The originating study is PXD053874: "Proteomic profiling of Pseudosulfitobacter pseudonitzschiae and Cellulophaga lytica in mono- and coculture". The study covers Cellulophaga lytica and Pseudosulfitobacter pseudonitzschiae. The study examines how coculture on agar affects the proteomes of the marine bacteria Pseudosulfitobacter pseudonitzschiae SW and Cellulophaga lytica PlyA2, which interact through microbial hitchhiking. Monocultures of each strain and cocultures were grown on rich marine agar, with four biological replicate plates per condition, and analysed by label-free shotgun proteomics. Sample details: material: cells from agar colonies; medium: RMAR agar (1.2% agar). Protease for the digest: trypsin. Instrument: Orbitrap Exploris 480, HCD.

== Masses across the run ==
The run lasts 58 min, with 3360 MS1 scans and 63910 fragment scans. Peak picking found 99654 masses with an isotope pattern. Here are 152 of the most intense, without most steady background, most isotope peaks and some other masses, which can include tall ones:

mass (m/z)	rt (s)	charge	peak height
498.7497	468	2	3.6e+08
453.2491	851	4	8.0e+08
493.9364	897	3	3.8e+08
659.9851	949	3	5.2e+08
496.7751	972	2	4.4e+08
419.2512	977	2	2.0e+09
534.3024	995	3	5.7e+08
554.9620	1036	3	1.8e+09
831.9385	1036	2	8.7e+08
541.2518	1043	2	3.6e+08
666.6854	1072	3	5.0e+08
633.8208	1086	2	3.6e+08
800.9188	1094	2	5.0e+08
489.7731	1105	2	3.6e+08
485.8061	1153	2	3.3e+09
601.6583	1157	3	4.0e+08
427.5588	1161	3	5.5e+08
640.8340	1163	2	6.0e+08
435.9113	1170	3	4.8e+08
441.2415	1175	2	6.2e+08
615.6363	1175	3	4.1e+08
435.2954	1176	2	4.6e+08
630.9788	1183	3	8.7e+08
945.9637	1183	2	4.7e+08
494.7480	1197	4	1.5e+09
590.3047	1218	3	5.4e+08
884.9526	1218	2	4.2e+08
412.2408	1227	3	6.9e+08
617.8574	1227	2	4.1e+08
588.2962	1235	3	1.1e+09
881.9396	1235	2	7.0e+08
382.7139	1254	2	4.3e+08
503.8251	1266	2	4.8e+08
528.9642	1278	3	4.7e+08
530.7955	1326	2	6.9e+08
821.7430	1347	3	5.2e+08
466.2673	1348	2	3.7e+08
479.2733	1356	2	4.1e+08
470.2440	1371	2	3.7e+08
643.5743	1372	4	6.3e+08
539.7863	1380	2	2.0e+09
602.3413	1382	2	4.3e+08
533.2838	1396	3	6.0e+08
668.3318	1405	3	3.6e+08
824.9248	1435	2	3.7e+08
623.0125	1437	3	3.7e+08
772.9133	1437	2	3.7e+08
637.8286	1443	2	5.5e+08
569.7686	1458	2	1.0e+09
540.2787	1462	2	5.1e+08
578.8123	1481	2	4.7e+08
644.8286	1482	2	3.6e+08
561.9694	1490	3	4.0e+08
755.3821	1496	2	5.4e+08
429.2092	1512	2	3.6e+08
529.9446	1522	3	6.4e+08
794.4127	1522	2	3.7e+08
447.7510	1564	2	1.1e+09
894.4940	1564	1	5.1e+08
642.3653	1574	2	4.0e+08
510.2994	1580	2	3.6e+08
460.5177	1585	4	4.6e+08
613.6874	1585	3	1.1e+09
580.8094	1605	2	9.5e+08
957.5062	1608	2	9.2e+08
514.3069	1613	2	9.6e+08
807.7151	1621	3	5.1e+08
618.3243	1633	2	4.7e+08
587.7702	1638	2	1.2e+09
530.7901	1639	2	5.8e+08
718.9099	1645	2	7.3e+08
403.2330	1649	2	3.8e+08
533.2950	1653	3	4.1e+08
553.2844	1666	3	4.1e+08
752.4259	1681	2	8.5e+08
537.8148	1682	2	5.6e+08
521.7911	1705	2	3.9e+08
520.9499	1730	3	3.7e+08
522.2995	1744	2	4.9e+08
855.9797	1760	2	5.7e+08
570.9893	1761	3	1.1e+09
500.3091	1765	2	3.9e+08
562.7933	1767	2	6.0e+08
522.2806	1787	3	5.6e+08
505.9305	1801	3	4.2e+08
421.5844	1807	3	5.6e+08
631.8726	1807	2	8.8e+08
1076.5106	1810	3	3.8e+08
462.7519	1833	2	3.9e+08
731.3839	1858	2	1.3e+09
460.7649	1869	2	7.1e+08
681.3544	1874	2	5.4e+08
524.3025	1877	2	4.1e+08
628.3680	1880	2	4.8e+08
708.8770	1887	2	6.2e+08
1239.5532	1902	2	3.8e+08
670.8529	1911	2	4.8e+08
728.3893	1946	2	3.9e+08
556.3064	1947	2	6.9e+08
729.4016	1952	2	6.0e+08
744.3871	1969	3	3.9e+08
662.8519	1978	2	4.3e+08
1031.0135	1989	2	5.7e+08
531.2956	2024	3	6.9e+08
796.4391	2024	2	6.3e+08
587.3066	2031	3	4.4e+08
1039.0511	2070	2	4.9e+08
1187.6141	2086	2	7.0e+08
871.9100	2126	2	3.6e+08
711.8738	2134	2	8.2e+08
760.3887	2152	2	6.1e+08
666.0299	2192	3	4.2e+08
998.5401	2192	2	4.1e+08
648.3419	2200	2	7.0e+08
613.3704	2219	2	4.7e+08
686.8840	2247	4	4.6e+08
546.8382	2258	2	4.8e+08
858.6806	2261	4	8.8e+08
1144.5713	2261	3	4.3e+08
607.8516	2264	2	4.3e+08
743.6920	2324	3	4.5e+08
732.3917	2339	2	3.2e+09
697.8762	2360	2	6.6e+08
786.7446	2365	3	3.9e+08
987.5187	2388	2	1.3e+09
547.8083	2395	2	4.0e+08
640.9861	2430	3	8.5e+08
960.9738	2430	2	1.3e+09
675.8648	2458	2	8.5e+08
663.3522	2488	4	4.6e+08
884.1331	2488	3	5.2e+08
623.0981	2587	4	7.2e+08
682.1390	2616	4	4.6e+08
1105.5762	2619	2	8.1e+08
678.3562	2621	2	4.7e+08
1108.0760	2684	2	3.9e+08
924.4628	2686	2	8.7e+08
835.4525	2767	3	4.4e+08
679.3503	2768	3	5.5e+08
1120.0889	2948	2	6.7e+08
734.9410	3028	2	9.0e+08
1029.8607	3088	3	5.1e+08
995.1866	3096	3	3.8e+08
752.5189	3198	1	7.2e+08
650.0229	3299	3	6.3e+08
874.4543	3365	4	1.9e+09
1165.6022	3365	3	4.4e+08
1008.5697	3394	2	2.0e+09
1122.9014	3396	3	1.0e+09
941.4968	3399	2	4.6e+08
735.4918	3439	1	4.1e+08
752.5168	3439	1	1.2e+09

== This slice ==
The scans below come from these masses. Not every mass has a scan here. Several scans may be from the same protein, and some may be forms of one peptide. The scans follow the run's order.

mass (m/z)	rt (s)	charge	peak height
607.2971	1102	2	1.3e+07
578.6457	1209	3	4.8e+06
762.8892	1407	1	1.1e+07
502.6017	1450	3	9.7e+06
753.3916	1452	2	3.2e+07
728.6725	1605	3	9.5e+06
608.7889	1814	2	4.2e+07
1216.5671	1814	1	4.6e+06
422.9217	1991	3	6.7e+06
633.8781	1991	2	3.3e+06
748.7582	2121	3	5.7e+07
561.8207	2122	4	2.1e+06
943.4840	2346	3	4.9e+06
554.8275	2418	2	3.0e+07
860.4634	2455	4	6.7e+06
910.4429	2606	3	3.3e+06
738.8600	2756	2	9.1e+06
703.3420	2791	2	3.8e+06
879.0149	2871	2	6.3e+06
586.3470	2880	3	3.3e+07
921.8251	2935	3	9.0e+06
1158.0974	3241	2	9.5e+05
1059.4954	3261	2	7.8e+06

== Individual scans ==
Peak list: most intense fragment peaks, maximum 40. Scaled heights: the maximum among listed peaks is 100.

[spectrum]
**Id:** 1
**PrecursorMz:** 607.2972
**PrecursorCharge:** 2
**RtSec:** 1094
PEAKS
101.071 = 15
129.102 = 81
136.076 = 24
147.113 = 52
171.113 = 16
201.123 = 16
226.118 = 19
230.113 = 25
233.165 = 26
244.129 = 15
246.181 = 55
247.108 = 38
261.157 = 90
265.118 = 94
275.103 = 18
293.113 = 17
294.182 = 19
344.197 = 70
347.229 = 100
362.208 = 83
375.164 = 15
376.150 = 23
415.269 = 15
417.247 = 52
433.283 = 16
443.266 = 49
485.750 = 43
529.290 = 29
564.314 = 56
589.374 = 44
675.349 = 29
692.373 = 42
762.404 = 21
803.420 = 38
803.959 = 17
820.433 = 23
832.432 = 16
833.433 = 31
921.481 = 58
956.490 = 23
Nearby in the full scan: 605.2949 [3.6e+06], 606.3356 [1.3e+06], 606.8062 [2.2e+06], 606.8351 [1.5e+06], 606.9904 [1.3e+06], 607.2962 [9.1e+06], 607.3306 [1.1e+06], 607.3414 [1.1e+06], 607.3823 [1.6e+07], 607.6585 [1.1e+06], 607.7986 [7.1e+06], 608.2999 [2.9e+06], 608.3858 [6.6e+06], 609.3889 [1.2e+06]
Interpretation: EYTQQFGVNK - 99%
From: Aspartate carbamoyltransferase (pyrB, F0RGI6)
Marked peaks: 101.071 -> immonium Q | 129.102 -> y_1-H2O | 136.076 -> immonium Y | 147.113 -> y_1 | 230.113 -> int. TQ | 244.129 -> y_2-NH3 | 261.157 -> y_2 | 265.118 -> a_2 | 275.103 -> b_2-H2O | 293.113 -> b_2 | 376.150 -> b_3-H2O | 417.247 -> y_4 | 564.314 -> y_5 | 675.349 -> y_6-NH3 | 692.373 -> y_6 | 820.433 -> y_7 | 921.481 -> y_8

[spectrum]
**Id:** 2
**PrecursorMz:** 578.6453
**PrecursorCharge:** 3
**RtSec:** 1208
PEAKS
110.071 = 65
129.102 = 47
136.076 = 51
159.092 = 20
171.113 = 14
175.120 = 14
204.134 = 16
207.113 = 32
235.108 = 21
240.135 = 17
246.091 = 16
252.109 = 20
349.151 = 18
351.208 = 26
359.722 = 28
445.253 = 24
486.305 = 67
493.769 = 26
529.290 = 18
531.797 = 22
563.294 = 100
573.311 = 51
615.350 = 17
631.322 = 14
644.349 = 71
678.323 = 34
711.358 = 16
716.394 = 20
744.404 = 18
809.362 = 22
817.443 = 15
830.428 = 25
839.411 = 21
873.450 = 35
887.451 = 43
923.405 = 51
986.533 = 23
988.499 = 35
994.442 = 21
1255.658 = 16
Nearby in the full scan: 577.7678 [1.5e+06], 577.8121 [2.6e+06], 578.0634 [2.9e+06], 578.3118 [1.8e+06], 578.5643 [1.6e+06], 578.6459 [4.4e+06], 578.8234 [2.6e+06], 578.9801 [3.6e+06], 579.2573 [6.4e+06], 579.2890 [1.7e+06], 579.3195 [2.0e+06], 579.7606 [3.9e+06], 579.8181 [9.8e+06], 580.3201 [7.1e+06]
Interpretation: HNVKPGITGWAQVNGR - 99%
From: Sugar transferase (Celly_2613, F0R9T5)
Marked peaks: 110.071 -> immonium H | 159.092 -> immonium W | 175.120 -> y_1 | 252.109 -> b_2 | 445.253 -> y_4 | 573.311 -> y_5 | 644.349 -> y_6 | 830.428 -> y_7 | 887.451 -> y_8 | 988.499 -> y_9 | 1255.658 -> y_12
Probable co-eluting peptide: EKQGATVHVVNVGTATTEPTIR, charge 4, m/z 577.81; its peaks: 486.305 -> y_4 | 615.350 -> y_5 | 716.394 -> y_6 | 817.443 -> y_7

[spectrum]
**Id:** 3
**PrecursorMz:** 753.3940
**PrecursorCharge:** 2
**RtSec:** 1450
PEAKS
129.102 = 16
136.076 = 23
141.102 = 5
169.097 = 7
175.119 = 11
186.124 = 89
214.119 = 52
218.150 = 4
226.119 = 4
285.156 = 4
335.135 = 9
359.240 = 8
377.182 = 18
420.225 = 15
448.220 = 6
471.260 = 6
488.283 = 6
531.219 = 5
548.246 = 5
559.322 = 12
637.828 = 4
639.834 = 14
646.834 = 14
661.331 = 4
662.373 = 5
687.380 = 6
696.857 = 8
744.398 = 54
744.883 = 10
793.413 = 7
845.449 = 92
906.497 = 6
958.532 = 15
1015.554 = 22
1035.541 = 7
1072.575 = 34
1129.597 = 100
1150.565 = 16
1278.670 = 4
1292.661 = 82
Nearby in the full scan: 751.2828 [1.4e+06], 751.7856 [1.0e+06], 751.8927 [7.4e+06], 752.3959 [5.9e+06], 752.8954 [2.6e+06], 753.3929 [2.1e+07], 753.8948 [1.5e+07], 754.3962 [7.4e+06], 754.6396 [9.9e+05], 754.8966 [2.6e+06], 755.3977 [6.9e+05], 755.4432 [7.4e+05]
Interpretation: LNKDELMTETLAK - 90%
From: Tetratricopeptide repeat protein (Celly_0767, F0RCC2)
Marked peaks: 129.102 -> y_1-H2O | 218.150 -> y_2 | 471.260 -> b_4 | 639.834 -> y_11++ | 662.373 -> y_6 | 696.857 -> y_12++ | 744.398 -> prec-H2O++ | 744.883 -> prec-NH3++ | 793.413 -> y_7 | 906.497 -> y_8 | 1035.541 -> y_9 | 1150.565 -> y_10 | 1278.670 -> y_11

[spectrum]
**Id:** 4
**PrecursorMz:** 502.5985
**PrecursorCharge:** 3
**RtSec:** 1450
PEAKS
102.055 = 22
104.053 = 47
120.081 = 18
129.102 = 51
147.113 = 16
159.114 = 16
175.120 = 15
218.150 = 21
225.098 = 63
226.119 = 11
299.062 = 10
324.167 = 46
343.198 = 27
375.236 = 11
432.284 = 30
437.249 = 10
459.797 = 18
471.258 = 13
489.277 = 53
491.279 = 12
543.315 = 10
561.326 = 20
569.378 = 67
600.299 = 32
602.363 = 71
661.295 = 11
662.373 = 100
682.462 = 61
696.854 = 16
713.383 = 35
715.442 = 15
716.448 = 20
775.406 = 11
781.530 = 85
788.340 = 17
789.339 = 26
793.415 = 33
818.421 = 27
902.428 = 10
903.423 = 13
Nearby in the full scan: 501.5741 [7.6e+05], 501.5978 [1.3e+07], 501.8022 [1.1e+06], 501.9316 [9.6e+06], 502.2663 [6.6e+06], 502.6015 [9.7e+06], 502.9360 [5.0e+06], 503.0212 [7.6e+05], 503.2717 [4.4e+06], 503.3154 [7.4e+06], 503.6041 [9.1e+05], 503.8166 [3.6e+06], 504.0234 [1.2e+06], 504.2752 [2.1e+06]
Same neutral mass as scan 3, in a different charge state and at about the same time. The peaks in common include scan 3's b_4, y_2, y_6, y_7 and y_12++.
Interpretation: LNKDELMTETLAK - 90%
From: Tetratricopeptide repeat protein (Celly_0767, F0RCC2)
Marked peaks: 102.055 -> immonium E | 104.053 -> immonium M | 129.102 -> y_1-H2O | 147.113 -> y_1 | 218.150 -> y_2 | 432.284 -> y_4 | 471.258 -> b_4 | 543.315 -> y_5-H2O | 561.326 -> y_5 | 600.299 -> b_5 | 662.373 -> y_6 | 696.854 -> y_12++ | 713.383 -> b_6 | 775.406 -> y_7-H2O | 793.415 -> y_7
Probable co-eluting peptide: SHVLPALIR, charge 2, m/z 503.32; its peaks: 175.120 -> y_1 | 225.098 -> b_2 | 324.167 -> b_3 | 437.249 -> b_4 | 569.378 -> y_5 | 682.462 -> y_6 | 781.530 -> y_7

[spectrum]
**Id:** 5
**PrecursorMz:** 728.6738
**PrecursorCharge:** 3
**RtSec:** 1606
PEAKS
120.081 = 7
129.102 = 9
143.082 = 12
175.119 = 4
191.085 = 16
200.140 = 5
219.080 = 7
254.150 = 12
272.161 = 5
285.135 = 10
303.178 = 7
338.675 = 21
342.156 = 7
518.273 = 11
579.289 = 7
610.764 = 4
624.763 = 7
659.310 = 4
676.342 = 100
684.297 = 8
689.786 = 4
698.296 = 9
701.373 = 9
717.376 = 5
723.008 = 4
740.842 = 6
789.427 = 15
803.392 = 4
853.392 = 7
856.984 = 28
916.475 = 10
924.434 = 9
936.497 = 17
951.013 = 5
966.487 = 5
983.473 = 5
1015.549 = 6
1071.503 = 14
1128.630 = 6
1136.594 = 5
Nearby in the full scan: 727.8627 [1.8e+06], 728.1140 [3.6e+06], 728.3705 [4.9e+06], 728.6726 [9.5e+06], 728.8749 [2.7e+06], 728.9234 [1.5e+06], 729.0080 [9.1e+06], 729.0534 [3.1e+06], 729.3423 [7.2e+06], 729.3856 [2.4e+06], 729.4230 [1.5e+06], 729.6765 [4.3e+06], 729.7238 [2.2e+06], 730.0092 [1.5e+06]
Interpretation: SMNDKKDENGEFLPFEQR - 90%
From: Sugar transferase (Celly_2613, F0R9T5)
Marked peaks: 120.081 -> immonium F | 175.119 -> y_1 | 191.085 -> a_2 | 219.080 -> b_2 | 303.178 -> y_2 | 338.675 -> y_5++ | 579.289 -> y_4 | 624.763 -> b_11++ | 659.310 -> y_5-NH3 | 676.342 -> y_5 | 689.786 -> b_12-NH3++ | 698.296 -> b_12++ | 740.842 -> y_12++ | 789.427 -> y_6 | 936.497 -> y_7 | 983.473 -> y_16++
Probable co-eluting peptide: FHGMPPAIVVGIHQQAQQAR, charge 3, m/z 729.05; its peaks: 285.135 -> b_2 | 342.156 -> b_3 | 701.373 -> y_6 | 966.487 -> y_8 | 1136.594 -> y_10

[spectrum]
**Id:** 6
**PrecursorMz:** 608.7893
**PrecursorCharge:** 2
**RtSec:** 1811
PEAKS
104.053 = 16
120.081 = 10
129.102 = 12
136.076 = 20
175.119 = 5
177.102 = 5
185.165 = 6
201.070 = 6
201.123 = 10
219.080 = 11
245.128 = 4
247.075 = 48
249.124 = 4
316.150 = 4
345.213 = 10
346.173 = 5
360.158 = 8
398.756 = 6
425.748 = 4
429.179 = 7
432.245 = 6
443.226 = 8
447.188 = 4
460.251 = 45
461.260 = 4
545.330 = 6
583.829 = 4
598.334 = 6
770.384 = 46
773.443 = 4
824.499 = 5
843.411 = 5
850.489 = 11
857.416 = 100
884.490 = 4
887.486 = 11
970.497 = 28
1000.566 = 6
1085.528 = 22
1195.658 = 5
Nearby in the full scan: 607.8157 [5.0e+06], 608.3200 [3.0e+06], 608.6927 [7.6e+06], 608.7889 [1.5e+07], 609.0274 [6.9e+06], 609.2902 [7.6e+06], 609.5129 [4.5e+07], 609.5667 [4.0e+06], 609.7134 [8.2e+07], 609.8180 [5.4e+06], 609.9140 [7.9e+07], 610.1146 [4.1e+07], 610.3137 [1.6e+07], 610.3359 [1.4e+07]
Interpretation: MDISYFPSTR - 99%
From: Aspartate carbamoyltransferase (pyrB, F0RGI6)
Marked peaks: 104.053 -> immonium M | 120.081 -> immonium F | 136.076 -> immonium Y | 175.119 -> y_1 | 201.123 -> int. IS | 219.080 -> a_2 | 245.128 -> int. FP | 247.075 -> b_2 | 316.150 -> int. DIS | 346.173 -> y_3-NH3 | 360.158 -> b_3 | 429.179 -> b_4-H2O | 443.226 -> y_4-NH3 | 447.188 -> b_4 | 460.251 -> y_4 | 770.384 -> y_6 | 857.416 -> y_7 | 970.497 -> y_8 | 1085.528 -> y_9
Probable co-eluting peptide: KGAKPQTLINDILSPTK, charge 3, m/z 608.69; its peaks: 345.213 -> y_3 | 432.245 -> y_4 | 545.330 -> y_5 | 773.443 -> y_7 | 824.499 -> b_8 | 887.486 -> y_8 | 1000.566 -> y_9

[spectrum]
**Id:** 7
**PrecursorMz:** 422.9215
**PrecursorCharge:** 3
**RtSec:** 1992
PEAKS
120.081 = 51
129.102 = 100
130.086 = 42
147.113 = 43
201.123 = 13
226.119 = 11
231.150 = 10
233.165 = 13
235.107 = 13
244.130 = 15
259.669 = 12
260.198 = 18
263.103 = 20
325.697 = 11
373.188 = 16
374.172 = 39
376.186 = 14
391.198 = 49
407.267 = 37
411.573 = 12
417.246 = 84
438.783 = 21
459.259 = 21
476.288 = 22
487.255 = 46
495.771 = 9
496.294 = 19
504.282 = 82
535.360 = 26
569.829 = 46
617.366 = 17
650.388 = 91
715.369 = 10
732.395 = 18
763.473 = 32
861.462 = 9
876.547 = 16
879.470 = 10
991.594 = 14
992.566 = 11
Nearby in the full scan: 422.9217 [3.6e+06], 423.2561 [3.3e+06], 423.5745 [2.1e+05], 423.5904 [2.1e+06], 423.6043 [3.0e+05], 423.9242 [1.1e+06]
Interpretation: KFDLIDKFIK - 99%
From: Tetratricopeptide repeat protein (Celly_0767, F0RCC2)
Marked peaks: 120.081 -> immonium F | 129.102 -> y_1-H2O | 130.086 -> y_1-NH3 | 147.113 -> y_1 | 235.107 -> int. FD-CO | 244.130 -> b_4-NH3++ | 259.669 -> y_4-NH3++ | 260.198 -> y_2 | 263.103 -> int. FD | 325.697 -> y_5++ | 373.188 -> b_3-H2O | 374.172 -> b_3-NH3 | 376.186 -> int. FDL | 391.198 -> b_3 | 407.267 -> y_3 | 417.246 -> prec-NH3+++ | 438.783 -> y_7++ | 476.288 -> a_4 | 487.255 -> b_4-NH3 | 495.771 -> b_8-NH3++ | 496.294 -> y_8++ | 504.282 -> b_4 | 535.360 -> y_4 | 569.829 -> y_9++ | 617.366 -> b_5 | 650.388 -> y_5 | 715.369 -> b_6-NH3 | 732.395 -> b_6 | 763.473 -> y_6

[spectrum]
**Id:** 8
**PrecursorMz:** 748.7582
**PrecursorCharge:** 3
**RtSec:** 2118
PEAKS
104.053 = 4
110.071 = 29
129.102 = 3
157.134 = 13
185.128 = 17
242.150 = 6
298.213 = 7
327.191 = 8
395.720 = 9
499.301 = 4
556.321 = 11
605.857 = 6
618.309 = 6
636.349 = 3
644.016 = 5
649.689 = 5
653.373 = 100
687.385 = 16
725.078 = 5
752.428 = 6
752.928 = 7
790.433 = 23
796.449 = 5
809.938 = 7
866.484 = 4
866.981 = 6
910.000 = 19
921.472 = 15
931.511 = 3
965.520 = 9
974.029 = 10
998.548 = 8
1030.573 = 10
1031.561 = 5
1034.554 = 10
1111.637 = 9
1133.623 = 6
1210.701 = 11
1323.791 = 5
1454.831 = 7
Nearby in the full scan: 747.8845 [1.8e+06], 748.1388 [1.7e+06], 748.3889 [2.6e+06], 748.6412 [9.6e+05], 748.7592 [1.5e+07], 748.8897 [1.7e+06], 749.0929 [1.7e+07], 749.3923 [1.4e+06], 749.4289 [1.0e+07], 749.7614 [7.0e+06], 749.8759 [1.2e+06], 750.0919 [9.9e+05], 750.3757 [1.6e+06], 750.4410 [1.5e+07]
Interpretation: ALLQSLDKEIVIMHPGPINR - 99%
From: Aspartate carbamoyltransferase (pyrB, F0RGI6)
Marked peaks: 104.053 -> immonium M | 110.071 -> immonium H | 157.134 -> a_2 | 185.128 -> b_2 | 242.150 -> int. LQ | 298.213 -> b_3 | 327.191 -> y_6++ | 395.720 -> y_7++ | 499.301 -> y_4 | 556.321 -> y_5 | 605.857 -> b_11++ | 636.349 -> y_6-NH3 | 649.689 -> y_17+++ | 653.373 -> y_6 | 687.385 -> y_18+++ | 725.078 -> y_19+++ | 752.428 -> y_13++ | 752.928 -> y_13++ isotope | 790.433 -> y_7 | 796.449 -> b_14++ | 809.938 -> y_14++ | 866.484 -> y_15++ | 866.981 -> y_15++ isotope | 910.000 -> y_16++ | 921.472 -> y_8 | 965.520 -> y_17-NH3++ | 974.029 -> y_17++ | 998.548 -> b_9 | 1030.573 -> y_18++ | 1034.554 -> y_9 | 1111.637 -> b_10 | 1133.623 -> y_10 | 1210.701 -> b_11 | 1323.791 -> b_12 | 1454.831 -> b_13

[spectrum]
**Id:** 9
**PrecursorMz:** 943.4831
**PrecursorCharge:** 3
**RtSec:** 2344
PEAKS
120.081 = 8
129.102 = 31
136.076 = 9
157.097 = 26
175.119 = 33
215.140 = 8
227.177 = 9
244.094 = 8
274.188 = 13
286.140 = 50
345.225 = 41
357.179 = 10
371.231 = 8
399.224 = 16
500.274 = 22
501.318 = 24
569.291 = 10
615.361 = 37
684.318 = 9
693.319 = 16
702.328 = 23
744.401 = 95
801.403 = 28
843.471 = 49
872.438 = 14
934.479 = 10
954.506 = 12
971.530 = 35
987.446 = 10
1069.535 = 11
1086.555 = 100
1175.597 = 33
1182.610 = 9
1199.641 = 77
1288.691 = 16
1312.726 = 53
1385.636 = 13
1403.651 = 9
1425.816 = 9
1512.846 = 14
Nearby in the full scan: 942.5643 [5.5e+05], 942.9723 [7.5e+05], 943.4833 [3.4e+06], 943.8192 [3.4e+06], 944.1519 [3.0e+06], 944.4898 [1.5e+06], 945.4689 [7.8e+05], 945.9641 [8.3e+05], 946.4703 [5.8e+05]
Interpretation: GVEITSDVADSNQSIILDQVENGVAVR - 99%
From: Aspartate carbamoyltransferase (pyrB, F0RGI6)
Marked peaks: 129.102 -> a_2 | 157.097 -> b_2 | 175.119 -> y_1 | 215.140 -> int. IT | 227.177 -> int. II | 244.094 -> int. DQ | 274.188 -> y_2 | 286.140 -> b_3 | 345.225 -> y_3 | 357.179 -> int. LDQ | 371.231 -> a_4 | 399.224 -> b_4 | 500.274 -> b_5 | 501.318 -> y_5 | 569.291 -> b_6-H2O | 615.361 -> y_6 | 684.318 -> b_7-H2O | 702.328 -> b_7 | 744.401 -> y_7 | 801.403 -> b_8 | 843.471 -> y_8 | 872.438 -> b_9 | 954.506 -> y_9-NH3 | 971.530 -> y_9 | 1069.535 -> y_10-NH3 | 1086.555 -> y_10 | 1182.610 -> y_11-NH3 | 1199.641 -> y_11 | 1312.726 -> y_12 | 1385.636 -> b_14-H2O | 1425.816 -> y_13 | 1512.846 -> y_14

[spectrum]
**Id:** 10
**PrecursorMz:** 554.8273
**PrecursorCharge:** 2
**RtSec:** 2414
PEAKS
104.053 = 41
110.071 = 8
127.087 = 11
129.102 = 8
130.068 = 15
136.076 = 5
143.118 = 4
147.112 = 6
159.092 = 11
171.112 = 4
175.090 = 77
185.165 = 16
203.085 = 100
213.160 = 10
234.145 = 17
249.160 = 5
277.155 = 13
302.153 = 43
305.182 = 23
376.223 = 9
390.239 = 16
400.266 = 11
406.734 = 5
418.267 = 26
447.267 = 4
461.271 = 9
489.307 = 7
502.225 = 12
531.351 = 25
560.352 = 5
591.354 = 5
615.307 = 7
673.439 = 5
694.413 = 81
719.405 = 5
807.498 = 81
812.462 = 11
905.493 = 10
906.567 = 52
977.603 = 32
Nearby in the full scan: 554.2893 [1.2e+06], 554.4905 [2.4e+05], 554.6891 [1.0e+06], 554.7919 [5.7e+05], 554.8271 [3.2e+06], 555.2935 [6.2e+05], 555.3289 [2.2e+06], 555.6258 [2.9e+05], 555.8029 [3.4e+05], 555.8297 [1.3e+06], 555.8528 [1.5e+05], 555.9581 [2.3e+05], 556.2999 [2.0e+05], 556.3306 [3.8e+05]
Interpretation: MAVLYLLASK - 99%
From: Aspartate carbamoyltransferase (pyrB, F0RGI6)
Marked peaks: 104.053 -> immonium M | 129.102 -> y_1-H2O | 136.076 -> immonium Y | 143.118 -> int. AV-CO | 147.112 -> y_1 | 171.112 -> int. AV | 175.090 -> a_2 | 185.165 -> int. VL-CO | 203.085 -> b_2 | 213.160 -> int. VL | 234.145 -> y_2 | 249.160 -> int. LY-CO | 277.155 -> int. LY | 302.153 -> b_3 | 305.182 -> y_3 | 376.223 -> int. VLY | 390.239 -> int. LYL | 418.267 -> y_4 | 489.307 -> y_9++ | 531.351 -> y_5 | 694.413 -> y_6 | 807.498 -> y_7 | 906.567 -> y_8 | 977.603 -> y_9

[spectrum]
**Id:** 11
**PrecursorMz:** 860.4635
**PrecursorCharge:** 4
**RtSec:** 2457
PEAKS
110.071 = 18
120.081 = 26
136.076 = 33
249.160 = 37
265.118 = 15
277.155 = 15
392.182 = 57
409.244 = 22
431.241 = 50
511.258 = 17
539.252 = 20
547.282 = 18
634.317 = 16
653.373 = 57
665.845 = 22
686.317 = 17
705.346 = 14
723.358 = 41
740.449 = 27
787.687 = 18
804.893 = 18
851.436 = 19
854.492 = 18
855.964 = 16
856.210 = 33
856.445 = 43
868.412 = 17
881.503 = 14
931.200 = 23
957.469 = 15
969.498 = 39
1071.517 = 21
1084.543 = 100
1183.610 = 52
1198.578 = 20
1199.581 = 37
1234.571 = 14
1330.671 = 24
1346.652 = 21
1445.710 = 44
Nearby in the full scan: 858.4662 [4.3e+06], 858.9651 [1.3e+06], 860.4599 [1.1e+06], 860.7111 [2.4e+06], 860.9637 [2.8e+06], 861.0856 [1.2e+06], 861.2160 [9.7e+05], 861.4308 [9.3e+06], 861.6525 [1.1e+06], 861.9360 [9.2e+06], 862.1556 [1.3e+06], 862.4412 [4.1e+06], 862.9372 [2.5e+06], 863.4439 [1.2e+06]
Interpretation: EYTQQFGVNKALLQSLDKEIVIMHPGPINR - 60%
From: Aspartate carbamoyltransferase (pyrB, F0RGI6), if the peptide is right
Marked peaks: 110.071 -> immonium H | 120.081 -> immonium F | 136.076 -> immonium Y | 265.118 -> a_2 | 653.373 -> y_6 | 855.964 -> prec-H2O++++ | 856.210 -> prec-NH3++++ | 881.503 -> y_24+++
Probable co-eluting peptide: LYDFVDDNPLVHFK, charge 2, m/z 861.43; its peaks: 277.155 -> b_2 | 392.182 -> b_3 | 431.241 -> y_3 | 539.252 -> b_4 | 740.449 -> y_6 | 854.492 -> y_7 | 1084.543 -> y_9 | 1183.610 -> y_10 | 1330.671 -> y_11 | 1445.710 -> y_12

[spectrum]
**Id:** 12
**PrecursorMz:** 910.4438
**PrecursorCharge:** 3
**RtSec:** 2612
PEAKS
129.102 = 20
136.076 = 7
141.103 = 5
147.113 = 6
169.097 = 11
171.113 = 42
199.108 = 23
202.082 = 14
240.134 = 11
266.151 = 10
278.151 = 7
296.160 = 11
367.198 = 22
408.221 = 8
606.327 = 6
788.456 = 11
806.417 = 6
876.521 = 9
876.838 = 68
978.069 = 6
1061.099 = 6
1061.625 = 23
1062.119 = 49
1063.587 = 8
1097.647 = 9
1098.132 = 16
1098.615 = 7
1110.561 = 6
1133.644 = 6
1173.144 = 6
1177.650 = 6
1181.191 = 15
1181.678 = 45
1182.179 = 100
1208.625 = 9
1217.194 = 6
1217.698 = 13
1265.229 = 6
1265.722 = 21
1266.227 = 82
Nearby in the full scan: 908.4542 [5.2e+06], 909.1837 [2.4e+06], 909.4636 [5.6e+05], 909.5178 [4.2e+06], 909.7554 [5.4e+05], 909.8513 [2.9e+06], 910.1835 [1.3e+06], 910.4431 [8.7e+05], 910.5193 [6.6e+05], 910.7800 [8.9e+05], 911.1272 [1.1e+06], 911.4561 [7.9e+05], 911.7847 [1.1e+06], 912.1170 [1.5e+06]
Interpretation: no reliable match

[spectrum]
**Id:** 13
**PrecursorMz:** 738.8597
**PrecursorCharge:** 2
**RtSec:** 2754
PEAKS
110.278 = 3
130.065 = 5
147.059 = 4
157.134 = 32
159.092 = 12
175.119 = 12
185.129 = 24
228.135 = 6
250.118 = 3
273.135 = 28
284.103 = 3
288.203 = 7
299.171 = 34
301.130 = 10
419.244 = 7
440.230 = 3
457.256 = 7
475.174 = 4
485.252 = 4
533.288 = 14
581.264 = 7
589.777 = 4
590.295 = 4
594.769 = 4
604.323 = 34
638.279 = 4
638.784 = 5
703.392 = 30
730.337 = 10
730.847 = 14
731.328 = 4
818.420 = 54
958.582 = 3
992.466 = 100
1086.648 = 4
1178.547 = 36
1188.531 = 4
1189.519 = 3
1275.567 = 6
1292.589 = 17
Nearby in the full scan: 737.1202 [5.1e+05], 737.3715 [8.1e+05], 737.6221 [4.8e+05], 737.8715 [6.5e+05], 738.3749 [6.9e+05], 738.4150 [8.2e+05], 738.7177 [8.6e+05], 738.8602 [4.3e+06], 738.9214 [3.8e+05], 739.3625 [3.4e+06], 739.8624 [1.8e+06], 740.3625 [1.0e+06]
Interpretation: ALNWC[+71.0371]DVANMLR - 90%
From: Aspartate carbamoyltransferase (pyrB, F0RGI6)
Marked peaks: 157.134 -> a_2 | 159.092 -> immonium W | 175.119 -> y_1 | 185.129 -> b_2 | 228.135 -> int. LN | 273.135 -> int. NW-CO | 288.203 -> y_2 | 299.171 -> b_3 | 301.130 -> int. NW | 419.244 -> y_3 | 457.256 -> a_4 | 475.174 -> int. NWC[+71.0371] | 485.252 -> b_4 | 533.288 -> y_4 | 581.264 -> y_9-NH3++ | 589.777 -> y_9++ | 604.323 -> y_5 | 638.279 -> y_10-NH3++ | 638.784 -> y_10-NH3++ isotope | 703.392 -> y_6 | 818.420 -> y_7 | 992.466 -> y_8 | 1178.547 -> y_9 | 1189.519 -> b_10 | 1275.567 -> y_10-NH3 | 1292.589 -> y_10

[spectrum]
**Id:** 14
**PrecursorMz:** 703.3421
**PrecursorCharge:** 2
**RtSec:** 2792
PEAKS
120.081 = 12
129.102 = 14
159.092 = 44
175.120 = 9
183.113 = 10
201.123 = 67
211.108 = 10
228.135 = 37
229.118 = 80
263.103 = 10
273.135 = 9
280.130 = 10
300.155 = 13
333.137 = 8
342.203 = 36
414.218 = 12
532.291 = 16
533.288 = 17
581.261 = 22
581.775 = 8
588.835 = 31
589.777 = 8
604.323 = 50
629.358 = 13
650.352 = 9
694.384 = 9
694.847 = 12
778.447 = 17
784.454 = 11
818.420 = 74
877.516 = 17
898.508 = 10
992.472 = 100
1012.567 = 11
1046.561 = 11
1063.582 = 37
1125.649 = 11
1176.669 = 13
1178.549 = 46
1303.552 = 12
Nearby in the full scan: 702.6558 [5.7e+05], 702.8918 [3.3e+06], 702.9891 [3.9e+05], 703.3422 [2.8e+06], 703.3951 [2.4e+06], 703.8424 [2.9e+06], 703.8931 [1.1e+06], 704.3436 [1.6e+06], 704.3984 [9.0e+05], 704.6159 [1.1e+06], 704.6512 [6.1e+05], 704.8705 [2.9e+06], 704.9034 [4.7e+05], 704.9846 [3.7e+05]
Relative to scan 13, the neutral mass is about 71.04 Da lighter. Recurring here: that scan's y_1, y_4, y_5, y_7, y_8, y_9 and y_9++. Moved by the same mass: that scan's b_3 to 228.135 (b_2 here), b_4 to 414.218 (b_3 here).
Interpretation: LNWC[+71.0371]DVANMLR - 90%
From: Aspartate carbamoyltransferase (pyrB, F0RGI6)
Marked peaks: 159.092 -> immonium W | 175.120 -> y_1 | 211.108 -> b_2-NH3 | 228.135 -> b_2 | 414.218 -> b_3 | 533.288 -> y_4 | 581.261 -> y_9-NH3++ | 589.777 -> y_9++ | 604.323 -> y_5 | 818.420 -> y_7 | 992.472 -> y_8 | 1178.549 -> y_9

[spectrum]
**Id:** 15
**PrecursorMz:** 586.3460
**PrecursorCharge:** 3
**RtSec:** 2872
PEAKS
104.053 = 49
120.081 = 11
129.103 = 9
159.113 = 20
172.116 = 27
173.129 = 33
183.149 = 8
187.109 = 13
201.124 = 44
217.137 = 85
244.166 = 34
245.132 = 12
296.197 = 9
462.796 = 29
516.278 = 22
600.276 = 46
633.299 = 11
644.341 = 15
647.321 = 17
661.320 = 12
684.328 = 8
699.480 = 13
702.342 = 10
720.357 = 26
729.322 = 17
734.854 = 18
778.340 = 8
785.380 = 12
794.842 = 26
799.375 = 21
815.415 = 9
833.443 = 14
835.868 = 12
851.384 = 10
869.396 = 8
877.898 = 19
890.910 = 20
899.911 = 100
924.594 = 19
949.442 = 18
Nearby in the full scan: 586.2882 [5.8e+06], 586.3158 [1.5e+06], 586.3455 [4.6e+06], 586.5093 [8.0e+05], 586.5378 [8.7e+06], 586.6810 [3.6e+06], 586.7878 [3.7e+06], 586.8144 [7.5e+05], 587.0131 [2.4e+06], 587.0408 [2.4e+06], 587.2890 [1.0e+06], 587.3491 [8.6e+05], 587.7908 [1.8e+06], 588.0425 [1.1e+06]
Interpretation: KFSLDEIPQLLNVIK - 60%
From: Sugar transferase (Celly_2613, F0R9T5), if the peptide is right
Marked peaks: 120.081 -> immonium F | 129.103 -> y_1-H2O | 462.796 -> y_8++ | 699.480 -> y_6 | 702.342 -> b_6-H2O | 720.357 -> b_6 | 833.443 -> b_7 | 924.594 -> y_8

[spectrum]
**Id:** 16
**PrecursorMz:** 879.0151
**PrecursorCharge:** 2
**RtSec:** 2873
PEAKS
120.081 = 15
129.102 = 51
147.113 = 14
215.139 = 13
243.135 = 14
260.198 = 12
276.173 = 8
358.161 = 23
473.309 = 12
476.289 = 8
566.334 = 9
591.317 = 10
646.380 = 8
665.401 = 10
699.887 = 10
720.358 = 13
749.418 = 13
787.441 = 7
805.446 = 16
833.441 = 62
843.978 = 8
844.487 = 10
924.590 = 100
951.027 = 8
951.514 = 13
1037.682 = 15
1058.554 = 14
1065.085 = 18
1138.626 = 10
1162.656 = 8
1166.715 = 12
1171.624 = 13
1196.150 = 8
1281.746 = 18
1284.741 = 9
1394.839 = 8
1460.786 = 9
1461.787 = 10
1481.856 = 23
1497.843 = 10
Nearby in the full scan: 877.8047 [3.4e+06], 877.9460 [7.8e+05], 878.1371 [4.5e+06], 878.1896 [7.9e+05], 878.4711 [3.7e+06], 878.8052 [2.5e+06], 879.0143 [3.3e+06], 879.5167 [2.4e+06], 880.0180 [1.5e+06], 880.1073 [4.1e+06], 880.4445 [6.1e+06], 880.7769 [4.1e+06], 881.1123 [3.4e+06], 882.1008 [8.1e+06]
Interpretation: KFSLDEIPQLLNVIK - 99%
From: Sugar transferase (Celly_2613, F0R9T5)
Marked peaks: 120.081 -> immonium F | 129.102 -> y_1-H2O | 147.113 -> y_1 | 215.139 -> int. EI-CO | 243.135 -> int. EI | 260.198 -> y_2 | 276.173 -> b_2 | 358.161 -> int. LDE | 473.309 -> y_4 | 476.289 -> b_4 | 566.334 -> int. PQLLN | 591.317 -> b_5 | 665.401 -> int. PQLLNV | 699.887 -> b_12++ | 720.358 -> b_6 | 749.418 -> b_13++ | 805.446 -> a_7 | 833.441 -> b_7 | 924.590 -> y_8 | 1037.682 -> y_9 | 1058.554 -> b_9 | 1166.715 -> y_10 | 1171.624 -> b_10 | 1281.746 -> y_11 | 1284.741 -> b_11 | 1394.839 -> y_12 | 1481.856 -> y_13 | 1497.843 -> b_13

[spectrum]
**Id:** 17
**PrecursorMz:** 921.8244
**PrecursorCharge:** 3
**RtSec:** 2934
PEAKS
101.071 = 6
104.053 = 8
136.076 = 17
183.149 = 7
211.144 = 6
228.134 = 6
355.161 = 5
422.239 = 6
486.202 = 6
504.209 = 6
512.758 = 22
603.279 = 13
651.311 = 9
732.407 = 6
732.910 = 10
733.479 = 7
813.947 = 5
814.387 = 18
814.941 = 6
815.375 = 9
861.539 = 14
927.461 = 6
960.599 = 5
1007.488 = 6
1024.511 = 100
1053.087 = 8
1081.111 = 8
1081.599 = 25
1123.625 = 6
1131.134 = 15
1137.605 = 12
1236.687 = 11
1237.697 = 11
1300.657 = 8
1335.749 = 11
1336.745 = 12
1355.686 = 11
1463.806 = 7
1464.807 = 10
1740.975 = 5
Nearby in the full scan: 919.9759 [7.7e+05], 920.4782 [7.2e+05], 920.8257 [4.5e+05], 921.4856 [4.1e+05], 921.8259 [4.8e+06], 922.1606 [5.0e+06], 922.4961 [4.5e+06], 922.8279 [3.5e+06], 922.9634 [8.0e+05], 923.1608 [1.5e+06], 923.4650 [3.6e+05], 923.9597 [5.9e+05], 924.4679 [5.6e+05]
Interpretation: GDMSLVGPRPLLVQYLPLYNDFQK - 90%
From: Sugar transferase (Celly_2613, F0R9T5)
Marked peaks: 101.071 -> immonium Q | 104.053 -> immonium M | 136.076 -> immonium Y | 183.149 -> int. PL-CO | 211.144 -> int. PL | 228.134 -> int. VQ | 422.239 -> y_3 | 486.202 -> b_5-H2O | 504.209 -> b_5 | 512.758 -> y_8++ | 603.279 -> b_6 | 651.311 -> y_5 | 732.407 -> b_14++ | 732.910 -> b_14++ isotope | 813.947 -> b_15++ | 814.387 -> y_6 | 927.461 -> y_7 | 1007.488 -> y_8-NH3 | 1024.511 -> y_8 | 1081.111 -> y_18++ | 1137.605 -> y_9 | 1236.687 -> b_12 | 1237.697 -> b_12 isotope | 1300.657 -> y_10 | 1335.749 -> b_13 | 1336.745 -> b_13 isotope | 1463.806 -> b_14 | 1464.807 -> b_14 isotope

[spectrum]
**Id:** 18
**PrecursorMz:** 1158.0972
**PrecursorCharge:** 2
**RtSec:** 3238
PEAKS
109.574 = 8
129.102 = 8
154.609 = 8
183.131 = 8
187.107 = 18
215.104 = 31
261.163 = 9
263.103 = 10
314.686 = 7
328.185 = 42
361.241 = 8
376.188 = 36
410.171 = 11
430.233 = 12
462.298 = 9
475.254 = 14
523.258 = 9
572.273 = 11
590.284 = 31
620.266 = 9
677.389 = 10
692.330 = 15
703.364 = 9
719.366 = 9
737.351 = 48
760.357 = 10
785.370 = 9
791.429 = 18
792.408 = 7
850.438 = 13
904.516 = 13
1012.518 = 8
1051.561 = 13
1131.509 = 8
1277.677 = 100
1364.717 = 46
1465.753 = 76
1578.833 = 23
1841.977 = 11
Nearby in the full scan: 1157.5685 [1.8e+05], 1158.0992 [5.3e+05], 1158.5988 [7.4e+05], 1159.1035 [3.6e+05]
Interpretation: DVLFDFITSPEFLNNTTTIK - 99%
From: Tetratricopeptide repeat protein (Celly_0767, F0RCC2)
Marked peaks: 129.102 -> y_1-H2O | 187.107 -> a_2 | 215.104 -> b_2 | 261.163 -> int. LF | 263.103 -> int. FD | 328.185 -> b_3 | 361.241 -> y_3 | 376.188 -> int. LFD | 410.171 -> int. FDF | 462.298 -> y_4 | 475.254 -> b_4 | 523.258 -> int. LFDF | 572.273 -> b_5-H2O | 590.284 -> b_5 | 677.389 -> y_6 | 737.351 -> b_6 | 791.429 -> y_7 | 850.438 -> b_7 | 904.516 -> y_8 | 1051.561 -> y_9 | 1277.677 -> y_11 | 1364.717 -> y_12 | 1465.753 -> y_13 | 1578.833 -> y_14

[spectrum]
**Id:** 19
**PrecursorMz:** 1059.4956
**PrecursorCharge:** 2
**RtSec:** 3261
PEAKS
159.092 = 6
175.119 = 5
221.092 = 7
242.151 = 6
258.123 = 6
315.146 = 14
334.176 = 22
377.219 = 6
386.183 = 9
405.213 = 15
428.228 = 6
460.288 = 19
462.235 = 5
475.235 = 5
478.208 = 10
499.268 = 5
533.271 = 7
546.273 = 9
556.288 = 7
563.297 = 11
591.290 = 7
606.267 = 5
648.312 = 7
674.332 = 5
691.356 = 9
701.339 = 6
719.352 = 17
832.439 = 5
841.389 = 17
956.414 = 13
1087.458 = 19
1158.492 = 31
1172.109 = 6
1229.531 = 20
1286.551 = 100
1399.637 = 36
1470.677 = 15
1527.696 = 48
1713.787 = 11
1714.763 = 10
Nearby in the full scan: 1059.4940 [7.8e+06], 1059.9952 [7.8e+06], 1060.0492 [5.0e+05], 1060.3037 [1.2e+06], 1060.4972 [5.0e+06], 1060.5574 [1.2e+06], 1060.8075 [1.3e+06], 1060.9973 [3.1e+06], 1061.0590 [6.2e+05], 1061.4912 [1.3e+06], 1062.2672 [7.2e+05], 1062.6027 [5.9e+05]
Interpretation: no confident match

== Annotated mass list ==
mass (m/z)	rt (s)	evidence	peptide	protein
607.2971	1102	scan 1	EYTQQFGVNK	pyrB
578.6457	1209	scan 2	HNVKPGITGWAQVNGR	Sugar transferase (F0R9T5)
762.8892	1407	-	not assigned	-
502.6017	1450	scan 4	LNKDELMTETLAK	Tetratricopeptide repeat protein (F0RCC2)
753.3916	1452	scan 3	LNKDELMTETLAK	Tetratricopeptide repeat protein (F0RCC2)
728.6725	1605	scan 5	SMNDKKDENGEFLPFEQR	Sugar transferase (F0R9T5)
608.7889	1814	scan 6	MDISYFPSTR	pyrB
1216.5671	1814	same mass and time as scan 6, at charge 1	MDISYFPSTR	pyrB
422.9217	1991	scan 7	KFDLIDKFIK	Tetratricopeptide repeat protein (F0RCC2)
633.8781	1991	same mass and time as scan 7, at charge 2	KFDLIDKFIK	Tetratricopeptide repeat protein (F0RCC2)
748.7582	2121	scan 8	ALLQSLDKEIVIMHPGPINR	pyrB
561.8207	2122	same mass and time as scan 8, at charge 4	ALLQSLDKEIVIMHPGPINR	pyrB
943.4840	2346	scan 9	GVEITSDVADSNQSIILDQVENGVAVR	pyrB
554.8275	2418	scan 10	MAVLYLLASK	pyrB
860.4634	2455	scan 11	EYTQQFGVNKALLQSLDKEIVIMHPGPINR (uncertain)	pyrB, if the peptide is right
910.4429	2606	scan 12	not assigned	-
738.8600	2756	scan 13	ALNWC[+71.0371]DVANMLR	pyrB
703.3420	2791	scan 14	LNWC[+71.0371]DVANMLR	pyrB
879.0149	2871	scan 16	KFSLDEIPQLLNVIK	Sugar transferase (F0R9T5)
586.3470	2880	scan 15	KFSLDEIPQLLNVIK (uncertain)	Sugar transferase (F0R9T5), if the peptide is right
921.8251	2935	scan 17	GDMSLVGPRPLLVQYLPLYNDFQK	Sugar transferase (F0R9T5)
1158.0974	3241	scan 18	DVLFDFITSPEFLNNTTTIK	Tetratricopeptide repeat protein (F0RCC2)
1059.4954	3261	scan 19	not assigned	-

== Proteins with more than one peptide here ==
- Scans 1, 6, 8, 9, 10, 13 and 14: 7 peptides of Aspartate carbamoyltransferase (pyrB, F0RGI6). These scans cover residues 213-224 and 230-306 of its 308 residues. Scan 11 may belong here too.
- Scans 2, 5, 16 and 17: 4 peptides of Sugar transferase (Celly_2613, F0R9T5). These scans cover residues 61-78, 88-126 and 129-144 of its 201 residues. Scan 15 may belong here too.
- Scans 3, 4, 7 and 18: 3 peptides of Tetratricopeptide repeat protein (Celly_0767, F0RCC2). These scans cover residues 69-88, 259-268 and 291-303 of its 347 residues.